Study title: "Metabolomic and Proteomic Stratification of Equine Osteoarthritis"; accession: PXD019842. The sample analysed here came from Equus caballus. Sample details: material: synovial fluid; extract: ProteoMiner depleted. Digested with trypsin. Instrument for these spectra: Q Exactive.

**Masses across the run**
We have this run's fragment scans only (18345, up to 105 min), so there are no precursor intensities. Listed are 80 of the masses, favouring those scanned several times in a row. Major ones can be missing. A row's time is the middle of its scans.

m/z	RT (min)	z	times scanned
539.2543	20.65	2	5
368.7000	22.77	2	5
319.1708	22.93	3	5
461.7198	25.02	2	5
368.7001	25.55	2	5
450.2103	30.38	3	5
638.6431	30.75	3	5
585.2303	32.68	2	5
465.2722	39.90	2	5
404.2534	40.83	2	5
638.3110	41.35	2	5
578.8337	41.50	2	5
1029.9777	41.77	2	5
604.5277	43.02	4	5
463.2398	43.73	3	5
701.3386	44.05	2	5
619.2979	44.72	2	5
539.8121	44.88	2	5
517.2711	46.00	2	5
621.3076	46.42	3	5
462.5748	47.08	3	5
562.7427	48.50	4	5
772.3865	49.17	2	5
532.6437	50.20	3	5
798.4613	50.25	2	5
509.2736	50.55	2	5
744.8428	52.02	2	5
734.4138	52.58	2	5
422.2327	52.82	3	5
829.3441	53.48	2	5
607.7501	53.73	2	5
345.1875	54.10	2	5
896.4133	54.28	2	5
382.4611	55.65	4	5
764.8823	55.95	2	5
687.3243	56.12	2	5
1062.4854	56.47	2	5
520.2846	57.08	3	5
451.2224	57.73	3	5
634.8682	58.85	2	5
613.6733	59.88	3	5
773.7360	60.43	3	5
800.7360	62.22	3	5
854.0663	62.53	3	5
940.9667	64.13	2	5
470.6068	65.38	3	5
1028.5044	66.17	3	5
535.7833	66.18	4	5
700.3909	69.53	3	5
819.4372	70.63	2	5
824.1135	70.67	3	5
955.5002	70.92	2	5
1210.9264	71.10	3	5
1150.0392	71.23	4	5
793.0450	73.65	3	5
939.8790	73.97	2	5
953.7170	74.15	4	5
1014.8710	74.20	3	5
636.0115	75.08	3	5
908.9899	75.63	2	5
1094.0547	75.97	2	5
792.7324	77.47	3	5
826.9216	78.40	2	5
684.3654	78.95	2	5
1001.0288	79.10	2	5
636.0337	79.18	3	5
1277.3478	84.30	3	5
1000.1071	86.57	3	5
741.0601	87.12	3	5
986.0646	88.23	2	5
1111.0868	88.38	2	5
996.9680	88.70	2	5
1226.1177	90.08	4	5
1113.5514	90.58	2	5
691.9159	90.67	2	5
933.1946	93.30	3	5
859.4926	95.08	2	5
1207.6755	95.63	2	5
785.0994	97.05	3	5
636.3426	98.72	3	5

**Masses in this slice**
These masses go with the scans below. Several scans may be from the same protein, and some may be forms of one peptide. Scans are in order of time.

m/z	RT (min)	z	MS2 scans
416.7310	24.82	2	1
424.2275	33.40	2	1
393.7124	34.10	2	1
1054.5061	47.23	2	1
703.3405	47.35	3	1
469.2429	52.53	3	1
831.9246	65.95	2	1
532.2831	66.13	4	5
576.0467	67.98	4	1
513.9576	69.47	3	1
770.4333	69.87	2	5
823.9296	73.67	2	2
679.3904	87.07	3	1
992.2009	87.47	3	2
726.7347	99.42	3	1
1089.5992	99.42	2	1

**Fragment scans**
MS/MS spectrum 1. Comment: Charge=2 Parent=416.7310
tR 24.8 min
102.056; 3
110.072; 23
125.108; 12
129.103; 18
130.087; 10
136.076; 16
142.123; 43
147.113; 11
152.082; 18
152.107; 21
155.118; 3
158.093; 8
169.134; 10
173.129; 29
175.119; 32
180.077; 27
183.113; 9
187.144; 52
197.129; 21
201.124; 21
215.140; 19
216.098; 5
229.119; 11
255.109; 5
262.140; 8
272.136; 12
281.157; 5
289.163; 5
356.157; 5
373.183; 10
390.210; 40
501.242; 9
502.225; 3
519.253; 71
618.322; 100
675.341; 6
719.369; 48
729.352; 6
Fragment assignments: 175.119 is y1 | 289.163 is y2 | 390.210 is y3 | 519.253 is y4 | 618.322 is y5 | 719.369 is y6 | 215.140 is b2 | 158.093 is y1-NH3 | 272.136 is y2-NH3 | 373.183 is y3-NH3 | 501.242 is y4-H2O | 502.225 is y4-NH3 | 197.129 is b2-H2O | 187.144 is a2 | 173.129 is int. TV-CO | 183.113 is int. TV-H2O | 201.124 is int. TV | 216.098 is int. TN | 229.119 is int. VE | 102.056 is Imm-E
Top candidate: LTVETNR
P(correct): 0.99
Protein: Immunoglobulin heavy constant mu (IGHM, A0A5F5PLA4)

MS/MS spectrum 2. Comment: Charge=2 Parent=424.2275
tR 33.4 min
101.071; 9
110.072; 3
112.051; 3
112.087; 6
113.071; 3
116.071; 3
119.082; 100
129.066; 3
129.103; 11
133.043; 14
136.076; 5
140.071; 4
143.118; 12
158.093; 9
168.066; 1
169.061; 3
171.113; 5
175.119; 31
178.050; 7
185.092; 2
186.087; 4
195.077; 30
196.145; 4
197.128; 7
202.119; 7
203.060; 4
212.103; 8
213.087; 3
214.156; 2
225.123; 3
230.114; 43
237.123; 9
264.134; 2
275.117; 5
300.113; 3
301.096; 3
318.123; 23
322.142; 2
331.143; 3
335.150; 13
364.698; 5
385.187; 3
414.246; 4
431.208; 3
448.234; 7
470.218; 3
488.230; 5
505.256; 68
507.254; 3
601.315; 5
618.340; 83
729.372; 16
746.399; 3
Fragment assignments: 175.119 is y1 | 335.150 is y2 | 448.234 is y3 | 505.256 is y4 | 618.340 is y5 | 746.399 is y6 | 230.114 is b2 | 158.093 is y1-NH3 | 318.123 is y2-NH3 | 431.208 is y3-NH3 | 488.230 is y4-NH3 | 601.315 is y5-NH3 | 729.372 is y6-NH3 | 212.103 is b2-H2O | 213.087 is b2-NH3 | 202.119 is a2 | 143.118 is int. LG-CO | 171.113 is int. LG | 331.143 is int. GLC(+57.02) | 101.071 is Imm-Q | 112.087 is Imm-R-NH3 | 133.043 is Imm-C(cam)
Top candidate: TQLGLC(+57.02)R
P(correct): 0.99
Protein: Phospholipid transfer protein (PLTP, F7CR03)

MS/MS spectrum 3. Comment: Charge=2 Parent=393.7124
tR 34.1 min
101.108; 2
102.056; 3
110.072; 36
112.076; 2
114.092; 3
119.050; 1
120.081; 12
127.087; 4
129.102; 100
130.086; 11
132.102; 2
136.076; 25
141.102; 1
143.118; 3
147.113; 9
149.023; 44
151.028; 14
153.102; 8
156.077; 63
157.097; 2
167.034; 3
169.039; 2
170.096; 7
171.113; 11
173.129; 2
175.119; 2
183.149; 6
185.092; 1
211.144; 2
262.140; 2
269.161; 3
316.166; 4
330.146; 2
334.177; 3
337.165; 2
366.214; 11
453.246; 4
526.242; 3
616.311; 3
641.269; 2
Fragment assignments: 156.077 is y1 | 269.161 is y2 | 366.214 is y3 | 453.246 is y4 | 616.311 is y5 | 337.165 is y6²⁺ | 171.113 is b2 | 334.177 is b3 | 153.102 is b2-H2O | 316.166 is b3-H2O | 143.118 is a2 | 157.097 is int. SP-CO | 183.149 is int. PL-CO | 185.092 is int. SP | 211.144 is int. PL | 110.072 is Imm-H | 136.076 is Imm-Y
Top candidate: LGYSPLH
P(correct): 0.99
Protein: Ankyrin-1 (ANK1, A0A3Q2H0W2)

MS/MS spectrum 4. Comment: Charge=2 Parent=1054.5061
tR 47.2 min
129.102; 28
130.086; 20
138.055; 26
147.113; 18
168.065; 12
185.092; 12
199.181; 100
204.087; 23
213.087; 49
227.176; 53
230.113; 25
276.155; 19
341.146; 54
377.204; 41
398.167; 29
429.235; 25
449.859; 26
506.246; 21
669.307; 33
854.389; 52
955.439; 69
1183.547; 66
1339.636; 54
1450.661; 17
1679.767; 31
Fragment assignments: 147.113 is y1 | 276.155 is y2 | 377.204 is y3 | 506.246 is y4 | 669.307 is y5 | 854.389 is y7 | 955.439 is y8 | 1183.547 is y10 | 1339.636 is y12 | 1679.767 is y15 | 227.176 is b2 | 429.235 is b4 | 129.102 is y1-H2O | 130.086 is y1-NH3 | 1450.661 is y13-NH3 | 199.181 is a2 | 185.092 is int. DP-CO | 213.087 is int. DP | 341.146 is int. PDQ | 398.167 is int. PDQG
Top candidate: LLSDPDQGVEVTGQYETEK
P(correct): 0.99
Protein: Inter-alpha-trypsin inhibitor heavy chain 4 (ITIH4, A0A3Q2H3F6)

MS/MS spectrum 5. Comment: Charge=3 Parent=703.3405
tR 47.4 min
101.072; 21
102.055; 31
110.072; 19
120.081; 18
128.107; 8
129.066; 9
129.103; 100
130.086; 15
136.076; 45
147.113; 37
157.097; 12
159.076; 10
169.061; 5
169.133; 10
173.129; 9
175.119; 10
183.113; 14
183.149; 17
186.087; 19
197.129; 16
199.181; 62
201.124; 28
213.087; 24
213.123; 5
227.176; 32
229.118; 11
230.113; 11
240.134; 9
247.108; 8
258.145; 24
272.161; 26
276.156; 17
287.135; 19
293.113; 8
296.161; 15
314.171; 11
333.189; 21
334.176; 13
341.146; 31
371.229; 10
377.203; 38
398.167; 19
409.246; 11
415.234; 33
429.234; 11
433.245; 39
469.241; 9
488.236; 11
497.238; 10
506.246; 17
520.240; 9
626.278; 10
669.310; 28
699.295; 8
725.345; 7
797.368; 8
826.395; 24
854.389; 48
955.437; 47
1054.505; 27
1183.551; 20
Same neutral mass as scan 4, at another charge and at about the same time. Shared peaks include scan 4's y1, y2, y3, y4, y5, y7, y8 and y10.
Fragment assignments: 147.113 is y1 | 276.156 is y2 | 377.203 is y3 | 506.246 is y4 | 669.310 is y5 | 797.368 is y6 | 854.389 is y7 | 955.437 is y8 | 1183.551 is y10 | 227.176 is b2 | 429.234 is b4 | 826.395 is b8 | 1054.505 is b10 | 129.103 is y1-H2O | 130.086 is y1-NH3 | 258.145 is y2-H2O | 488.236 is y4-H2O | 725.345 is y13-H2O²⁺ | 199.181 is a2 | 157.097 is int. GV | 159.076 is int. TG | 173.129 is int. LS-CO | 183.113 is int. LS-H2O | 186.087 is int. QG | 201.124 is int. LS | 213.087 is int. DP | 229.118 is int. VE | 287.135 is int. TGQ | 293.113 is int. YE | 341.146 is int. PDQ | 398.167 is int. PDQG | 497.238 is int. PDQGV | 626.278 is int. PDQGVE | 101.072 is Imm-Q | 102.055 is Imm-E | 136.076 is Imm-Y
Top candidate: LLSDPDQGVEVTGQYETEK
P(correct): 0.99
Protein: Inter-alpha-trypsin inhibitor heavy chain 4 (ITIH4, A0A3Q2H3F6)

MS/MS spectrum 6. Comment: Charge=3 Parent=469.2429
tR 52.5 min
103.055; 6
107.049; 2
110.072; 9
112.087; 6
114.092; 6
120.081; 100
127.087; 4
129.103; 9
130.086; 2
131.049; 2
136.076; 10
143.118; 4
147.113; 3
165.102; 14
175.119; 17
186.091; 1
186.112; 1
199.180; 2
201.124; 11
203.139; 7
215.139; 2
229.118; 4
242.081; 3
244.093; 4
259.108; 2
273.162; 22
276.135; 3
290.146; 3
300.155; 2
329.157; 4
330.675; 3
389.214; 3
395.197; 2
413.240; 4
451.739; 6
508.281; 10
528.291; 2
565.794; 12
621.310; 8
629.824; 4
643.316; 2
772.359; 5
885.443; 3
Fragment assignments: 175.119 is y1 | 290.146 is y2 | 273.162 is y4²⁺ | 330.675 is y5²⁺ | 395.197 is y6²⁺ | 451.739 is y7²⁺ | 508.281 is y8²⁺ | 565.794 is y9²⁺ | 629.824 is y10²⁺ | 276.135 is b2 | 528.291 is y4-NH3 | 643.316 is y5-NH3 | 772.359 is y6-NH3 | 885.443 is y7-NH3 | 621.310 is y10-NH3²⁺ | 259.108 is b2-NH3 | 201.124 is int. DI-CO | 229.118 is int. DI | 244.093 is int. QD | 112.087 is Imm-R-NH3 | 120.081 is Imm-F
Top candidate: FQDILEDVRDR
P(correct): 0.99
Protein: Apolipoprotein B (APOB, A0A3Q2HRX3)

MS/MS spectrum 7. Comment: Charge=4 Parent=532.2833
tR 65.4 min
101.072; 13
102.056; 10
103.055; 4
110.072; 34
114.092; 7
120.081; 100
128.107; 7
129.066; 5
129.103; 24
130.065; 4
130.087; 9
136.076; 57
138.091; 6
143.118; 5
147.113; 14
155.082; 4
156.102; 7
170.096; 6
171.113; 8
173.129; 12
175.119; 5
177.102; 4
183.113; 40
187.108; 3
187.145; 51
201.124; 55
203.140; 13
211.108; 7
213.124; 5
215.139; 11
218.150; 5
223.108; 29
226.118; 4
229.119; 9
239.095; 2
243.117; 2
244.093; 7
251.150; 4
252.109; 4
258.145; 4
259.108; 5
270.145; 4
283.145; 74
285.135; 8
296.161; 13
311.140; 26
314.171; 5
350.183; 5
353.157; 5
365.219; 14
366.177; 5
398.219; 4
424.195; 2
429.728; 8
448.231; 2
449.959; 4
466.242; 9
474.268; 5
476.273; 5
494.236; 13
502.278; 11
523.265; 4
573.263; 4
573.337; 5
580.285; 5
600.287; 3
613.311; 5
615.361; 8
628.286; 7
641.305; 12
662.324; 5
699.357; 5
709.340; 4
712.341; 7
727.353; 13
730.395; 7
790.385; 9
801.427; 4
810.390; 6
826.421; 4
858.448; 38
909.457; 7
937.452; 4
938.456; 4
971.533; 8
Fragment assignments: 147.113 is y1 | 218.150 is y2 | 365.219 is y3 | 183.113 is y3²⁺ | 502.278 is y4 | 615.361 is y5 | 730.395 is y6 | 801.427 is y7 | 858.448 is y8 | 429.728 is y8²⁺ | 971.533 is y9 | 229.119 is b2 | 129.103 is y1-H2O | 130.087 is y1-NH3 | 211.108 is b2-H2O | 662.324 is b6-H2O | 790.385 is b8-H2O | 937.452 is b9-H2O | 102.056 is a1 | 201.124 is a2 | 244.093 is int. GAD | 353.157 is int. TNH | 366.177 is int. DLH | 398.219 is int. LHF | 424.195 is int. TNHA | 110.072 is Imm-H | 120.081 is Imm-F | 938.456 is b9-H2O isotope
Top candidate: EVVTNHAGFVTIGADLHFAK
P(correct): 0.99
Protein: Phospholipid transfer protein (PLTP, F7CR03)

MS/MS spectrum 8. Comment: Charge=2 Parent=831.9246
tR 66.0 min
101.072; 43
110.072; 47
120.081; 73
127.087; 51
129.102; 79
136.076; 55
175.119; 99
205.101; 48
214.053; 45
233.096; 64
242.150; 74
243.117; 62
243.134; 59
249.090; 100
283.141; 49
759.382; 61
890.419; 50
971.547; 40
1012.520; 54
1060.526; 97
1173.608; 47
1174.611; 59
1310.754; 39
Fragment assignments: 175.119 is y1 | 759.382 is y6 | 890.419 is y7 | 1060.526 is y9 | 1173.608 is y10 | 249.090 is b2 | 101.072 is Imm-Q | 1174.611 is y10 isotope
Top candidate: TM(+15.99)LQIAVMPMLNER
P(correct): 0.90
Protein: Phospholipid transfer protein (PLTP, F7CR03)

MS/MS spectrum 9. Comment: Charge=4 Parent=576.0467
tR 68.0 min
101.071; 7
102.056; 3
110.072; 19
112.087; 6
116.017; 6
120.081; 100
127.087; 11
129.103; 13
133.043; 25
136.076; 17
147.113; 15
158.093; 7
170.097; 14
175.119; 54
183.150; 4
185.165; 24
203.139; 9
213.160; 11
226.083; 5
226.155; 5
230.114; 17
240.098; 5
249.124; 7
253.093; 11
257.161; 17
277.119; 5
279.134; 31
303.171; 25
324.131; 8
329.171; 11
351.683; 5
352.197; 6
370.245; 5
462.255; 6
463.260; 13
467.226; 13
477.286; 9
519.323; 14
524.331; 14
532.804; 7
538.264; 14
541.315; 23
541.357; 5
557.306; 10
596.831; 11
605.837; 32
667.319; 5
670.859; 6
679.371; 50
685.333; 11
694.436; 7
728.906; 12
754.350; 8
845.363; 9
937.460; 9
Fragment assignments: 175.119 is y1 | 541.357 is y4 | 477.286 is y8²⁺ | 541.315 is y9²⁺ | 605.837 is y10²⁺ | 679.371 is y11²⁺ | 728.906 is y12²⁺ | 352.197 is b3 | 467.226 is b4 | 538.264 is b5 | 685.333 is b6 | 845.363 is b7 | 158.093 is y1-NH3 | 524.331 is y4-NH3 | 694.436 is y6-NH3 | 532.804 is y9-NH3²⁺ | 596.831 is y10-H2O²⁺ | 670.859 is y11-NH3²⁺ | 667.319 is b6-H2O | 249.124 is int. FE-CO | 253.093 is int. HD | 277.119 is int. FE | 324.131 is int. HDA | 101.071 is Imm-Q | 102.056 is Imm-E | 110.072 is Imm-H | 112.087 is Imm-R-NH3 | 120.081 is Imm-F | 133.043 is Imm-C(cam)
Top candidate: TIHDAFC(+57.02)VFEQNQGLPLRR
P(correct): 0.99
Protein: Amine oxidase (G6PC1, F7DLT3)

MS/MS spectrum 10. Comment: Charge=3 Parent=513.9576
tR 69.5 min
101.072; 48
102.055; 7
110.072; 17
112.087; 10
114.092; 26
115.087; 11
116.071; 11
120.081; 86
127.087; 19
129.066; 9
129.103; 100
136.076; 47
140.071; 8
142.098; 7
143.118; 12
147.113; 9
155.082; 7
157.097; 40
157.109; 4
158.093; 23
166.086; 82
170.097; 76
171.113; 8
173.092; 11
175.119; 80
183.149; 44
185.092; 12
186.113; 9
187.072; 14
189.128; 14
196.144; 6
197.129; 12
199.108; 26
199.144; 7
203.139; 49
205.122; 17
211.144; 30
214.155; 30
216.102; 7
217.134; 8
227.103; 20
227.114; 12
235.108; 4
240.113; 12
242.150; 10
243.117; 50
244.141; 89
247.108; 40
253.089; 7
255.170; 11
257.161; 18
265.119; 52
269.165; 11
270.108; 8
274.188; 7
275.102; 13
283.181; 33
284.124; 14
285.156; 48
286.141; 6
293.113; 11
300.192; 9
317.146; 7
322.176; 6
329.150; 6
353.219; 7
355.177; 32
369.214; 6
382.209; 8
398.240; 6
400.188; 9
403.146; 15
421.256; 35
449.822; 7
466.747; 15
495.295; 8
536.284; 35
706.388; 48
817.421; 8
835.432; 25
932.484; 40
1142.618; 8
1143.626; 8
Fragment assignments: 175.119 is y1 | 274.188 is y2 | 421.256 is y3 | 536.284 is y4 | 706.388 is y6 | 835.432 is y7 | 932.484 is y8 | 466.747 is y8²⁺ | 1142.618 is y10 | 157.097 is b2 | 285.156 is b3 | 398.240 is b4 | 495.295 is b5 | 157.109 is y1-H2O | 158.093 is y1-NH3 | 817.421 is y7-H2O | 129.103 is a2 | 257.161 is a3 | 284.124 is int. PEG | 286.141 is int. GID | 101.072 is Imm-Q | 102.055 is Imm-E | 112.087 is Imm-R-NH3 | 120.081 is Imm-F | 1143.626 is y10 isotope
Top candidate: GVQIPLPEGIDFVR
P(correct): 0.99
Protein: Phospholipid transfer protein (PLTP, F7CR03)

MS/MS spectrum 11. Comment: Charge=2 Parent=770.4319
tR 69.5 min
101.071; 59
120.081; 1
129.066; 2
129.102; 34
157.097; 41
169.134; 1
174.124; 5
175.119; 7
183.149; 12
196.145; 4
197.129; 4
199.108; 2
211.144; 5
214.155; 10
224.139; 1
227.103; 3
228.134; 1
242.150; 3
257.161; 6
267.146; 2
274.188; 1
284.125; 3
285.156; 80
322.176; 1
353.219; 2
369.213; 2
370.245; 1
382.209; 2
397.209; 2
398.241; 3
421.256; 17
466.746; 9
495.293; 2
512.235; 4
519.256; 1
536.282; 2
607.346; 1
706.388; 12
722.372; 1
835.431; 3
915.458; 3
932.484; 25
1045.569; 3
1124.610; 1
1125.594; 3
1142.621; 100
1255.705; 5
The same neutral mass as scan 10, at another charge and at about the same time. The peaks in common include that scan's y2, y3, y4, y6, y7, y8, y8²⁺ and y10.
Fragment assignments: 175.119 is y1 | 274.188 is y2 | 421.256 is y3 | 536.282 is y4 | 706.388 is y6 | 835.431 is y7 | 932.484 is y8 | 466.746 is y8²⁺ | 1045.569 is y9 | 1142.621 is y10 | 1255.705 is y11 | 157.097 is b2 | 285.156 is b3 | 398.241 is b4 | 495.293 is b5 | 519.256 is y4-NH3 | 915.458 is y8-NH3 | 1124.610 is y10-H2O | 1125.594 is y10-NH3 | 267.146 is b3-H2O | 129.102 is a2 | 257.161 is a3 | 370.245 is a4 | 183.149 is int. IP-CO | 199.108 is int. PE-CO | 211.144 is int. IP | 214.155 is int. QI-CO | 227.103 is int. PE | 228.134 is int. VQ | 242.150 is int. QI | 284.125 is int. PEG | 397.209 is int. LPEG | 512.235 is int. PEGID | 607.346 is int. PLPEGI | 101.071 is Imm-Q | 120.081 is Imm-F
Top candidate: GVQIPLPEGIDFVR
P(correct): 0.99
Protein: Phospholipid transfer protein (PLTP, F7CR03)

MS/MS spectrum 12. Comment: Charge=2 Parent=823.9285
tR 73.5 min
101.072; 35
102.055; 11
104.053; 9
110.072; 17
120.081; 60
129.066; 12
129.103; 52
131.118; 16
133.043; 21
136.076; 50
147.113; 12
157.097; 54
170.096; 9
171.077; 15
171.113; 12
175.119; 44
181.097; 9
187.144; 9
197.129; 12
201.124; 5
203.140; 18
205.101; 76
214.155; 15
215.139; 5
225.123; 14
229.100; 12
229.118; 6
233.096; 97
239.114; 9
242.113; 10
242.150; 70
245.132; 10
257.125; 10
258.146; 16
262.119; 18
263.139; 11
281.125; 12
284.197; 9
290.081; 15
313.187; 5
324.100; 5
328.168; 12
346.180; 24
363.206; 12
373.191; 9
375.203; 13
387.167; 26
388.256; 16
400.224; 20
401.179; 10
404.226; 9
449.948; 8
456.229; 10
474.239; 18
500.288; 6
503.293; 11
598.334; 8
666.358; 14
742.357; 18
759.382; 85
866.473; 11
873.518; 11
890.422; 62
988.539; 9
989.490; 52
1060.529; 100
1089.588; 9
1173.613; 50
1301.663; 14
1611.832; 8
Compared with scan 8, this peptide measures about 15.99 Da lighter. The peaks in common include scan 8's y1, y6, y7, y9 and y10. Moved by the same mass: that scan's b2 to 233.096.
Fragment assignments: 175.119 is y1 | 759.382 is y6 | 890.422 is y7 | 989.490 is y8 | 1060.529 is y9 | 1173.613 is y10 | 1301.663 is y11 | 233.096 is b2 | 346.180 is b3 | 474.239 is b4 | 401.179 is y3-NH3 | 742.357 is y6-NH3 | 328.168 is b3-H2O | 456.229 is b4-H2O | 205.101 is a2 | 171.113 is int. AV | 214.155 is int. LQ-CO | 229.100 is int. MP | 242.150 is int. LQ | 245.132 is int. ML | 284.197 is int. IAV | 313.187 is int. QIA | 373.191 is int. MLQ | 101.072 is Imm-Q | 102.055 is Imm-E | 104.053 is Imm-M
Top candidate: TMLQIAVMPMLNER
P(correct): 0.99
Protein: Phospholipid transfer protein (PLTP, F7CR03)

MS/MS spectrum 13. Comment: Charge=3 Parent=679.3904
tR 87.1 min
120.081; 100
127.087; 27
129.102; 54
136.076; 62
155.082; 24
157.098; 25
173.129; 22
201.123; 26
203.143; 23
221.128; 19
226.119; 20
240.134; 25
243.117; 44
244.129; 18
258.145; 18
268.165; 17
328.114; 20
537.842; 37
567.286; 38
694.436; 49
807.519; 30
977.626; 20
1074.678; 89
Fragment assignments: 694.436 is y6 | 807.519 is y7 | 977.626 is y9 | 1074.678 is y10 | 537.842 is y10²⁺ | 157.098 is b2 | 244.129 is b3 | 226.119 is b3-H2O | 129.102 is a2 | 127.087 is int. PG-CO | 155.082 is int. PG | 173.129 is int. SL-CO | 201.123 is int. SL | 240.134 is int. GSL-H2O | 258.145 is int. GSL | 268.165 is int. PGL | 120.081 is Imm-F
Top candidate: VGSLLEDTFPGLLGLHVLR
P(correct): 0.90
Protein: Insulin-like growth factor-binding protein complex acid labile subunit (IGFALS, A0A3Q2LBE4)

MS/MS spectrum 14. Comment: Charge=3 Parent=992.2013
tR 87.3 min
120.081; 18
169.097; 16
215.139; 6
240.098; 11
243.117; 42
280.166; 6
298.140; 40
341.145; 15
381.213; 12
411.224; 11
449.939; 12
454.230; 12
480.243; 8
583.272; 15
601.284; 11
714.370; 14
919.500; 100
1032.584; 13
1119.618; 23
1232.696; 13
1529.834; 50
Fragment assignments: 919.500 is y9 | 1032.584 is y10 | 1119.618 is y11 | 1232.696 is y12 | 1529.834 is y15 | 601.284 is b5 | 714.370 is b6 | 240.098 is b2-H2O | 341.145 is b3-H2O | 454.230 is b4-H2O | 583.272 is b5-H2O | 169.097 is int. PA | 215.139 is int. TI | 298.140 is int. PAE | 411.224 is int. PAEI | 120.081 is Imm-F
Top candidate: EQTIEIPSITFSVPAEISIPSFGALTAR
P(correct): 0.90
Protein: Apolipoprotein B (APOB, A0A3Q2HRX3)

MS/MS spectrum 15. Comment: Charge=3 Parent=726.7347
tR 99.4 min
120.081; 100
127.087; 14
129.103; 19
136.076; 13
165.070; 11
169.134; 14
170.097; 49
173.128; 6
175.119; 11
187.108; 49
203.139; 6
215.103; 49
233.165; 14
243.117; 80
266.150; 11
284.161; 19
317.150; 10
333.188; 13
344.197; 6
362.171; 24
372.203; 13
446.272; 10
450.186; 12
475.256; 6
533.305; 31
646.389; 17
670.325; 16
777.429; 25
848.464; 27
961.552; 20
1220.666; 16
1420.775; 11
Fragment assignments: 175.119 is y1 | 333.188 is y3 | 446.272 is y4 | 533.305 is y5 | 646.389 is y6 | 777.429 is y7 | 848.464 is y8 | 961.552 is y9 | 1220.666 is y12 | 1420.775 is y14 | 215.103 is b2 | 362.171 is b3 | 475.256 is b4 | 187.108 is a2 | 266.150 is int. SPV-H2O | 284.161 is int. SPV | 120.081 is Imm-F
Top candidate: DVFISPVSISTALAMLSLGTR
P(correct): 0.99
Protein: Corticosteroid-binding globulin (SERPINA6, F7DRS2)

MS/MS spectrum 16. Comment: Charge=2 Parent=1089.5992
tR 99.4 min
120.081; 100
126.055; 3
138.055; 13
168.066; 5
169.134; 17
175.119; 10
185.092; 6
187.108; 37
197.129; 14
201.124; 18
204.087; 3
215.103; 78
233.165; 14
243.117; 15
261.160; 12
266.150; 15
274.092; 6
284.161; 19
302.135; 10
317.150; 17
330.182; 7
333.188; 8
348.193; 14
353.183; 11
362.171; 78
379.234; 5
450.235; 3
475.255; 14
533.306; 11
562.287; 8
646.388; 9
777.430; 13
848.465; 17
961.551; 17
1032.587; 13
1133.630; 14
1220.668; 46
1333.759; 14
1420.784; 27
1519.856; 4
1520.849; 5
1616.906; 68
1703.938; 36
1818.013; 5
Same neutral mass as scan 15, in a different charge state and at about the same time. Shared peaks include scan 15's y3, y5, y6, y7, y8, y9, y12 and y14.
Fragment assignments: 175.119 is y1 | 333.188 is y3 | 533.306 is y5 | 646.388 is y6 | 777.430 is y7 | 848.465 is y8 | 961.551 is y9 | 1032.587 is y10 | 1133.630 is y11 | 1220.668 is y12 | 1333.759 is y13 | 1420.784 is y14 | 1519.856 is y15 | 1616.906 is y16 | 1703.938 is y17 | 215.103 is b2 | 362.171 is b3 | 475.255 is b4 | 562.287 is b5 | 187.108 is a2 | 169.134 is int. PV-CO | 185.092 is int. SP | 197.129 is int. PV | 201.124 is int. IS | 233.165 is int. FI-CO | 261.160 is int. FI | 266.150 is int. SPV-H2O | 284.161 is int. SPV | 330.182 is int. FIS-H2O | 348.193 is int. FIS | 120.081 is Imm-F | 1520.849 is y15 isotope
Top candidate: DVFISPVSISTALAMLSLGTR
P(correct): 0.99
Protein: Corticosteroid-binding globulin (SERPINA6, F7DRS2)

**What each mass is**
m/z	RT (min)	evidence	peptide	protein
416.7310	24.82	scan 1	LTVETNR	IGHM
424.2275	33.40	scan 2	TQLGLC(+57.02)R	PLTP
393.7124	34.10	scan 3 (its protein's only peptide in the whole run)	LGYSPLH	ANK1 (rests on one peptide)
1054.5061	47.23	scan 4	LLSDPDQGVEVTGQYETEK	ITIH4
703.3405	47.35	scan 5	LLSDPDQGVEVTGQYETEK	ITIH4
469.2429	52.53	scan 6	FQDILEDVRDR	APOB
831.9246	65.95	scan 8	TM(+15.99)LQIAVMPMLNER	PLTP
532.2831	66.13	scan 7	EVVTNHAGFVTIGADLHFAK	PLTP
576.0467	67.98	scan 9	TIHDAFC(+57.02)VFEQNQGLPLRR	G6PC1
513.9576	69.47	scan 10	GVQIPLPEGIDFVR	PLTP
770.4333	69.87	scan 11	GVQIPLPEGIDFVR	PLTP
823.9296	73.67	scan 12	TMLQIAVMPMLNER	PLTP
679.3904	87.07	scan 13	VGSLLEDTFPGLLGLHVLR	IGFALS
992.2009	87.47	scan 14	EQTIEIPSITFSVPAEISIPSFGALTAR	APOB
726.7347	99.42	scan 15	DVFISPVSISTALAMLSLGTR	SERPINA6
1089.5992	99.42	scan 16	DVFISPVSISTALAMLSLGTR	SERPINA6

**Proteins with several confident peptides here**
- Scans 2, 7, 8, 10, 11 and 12: 4 peptides of Phospholipid transfer protein (PLTP, F7CR03). These scans cover residues 437-443, 467-480 and 484-517 of its 547 residues.
- Scans 6 and 14: 2 peptides of Apolipoprotein B (APOB, A0A3Q2HRX3). These scans cover residues 2507-2517 and 3851-3878 of its 4562 residues.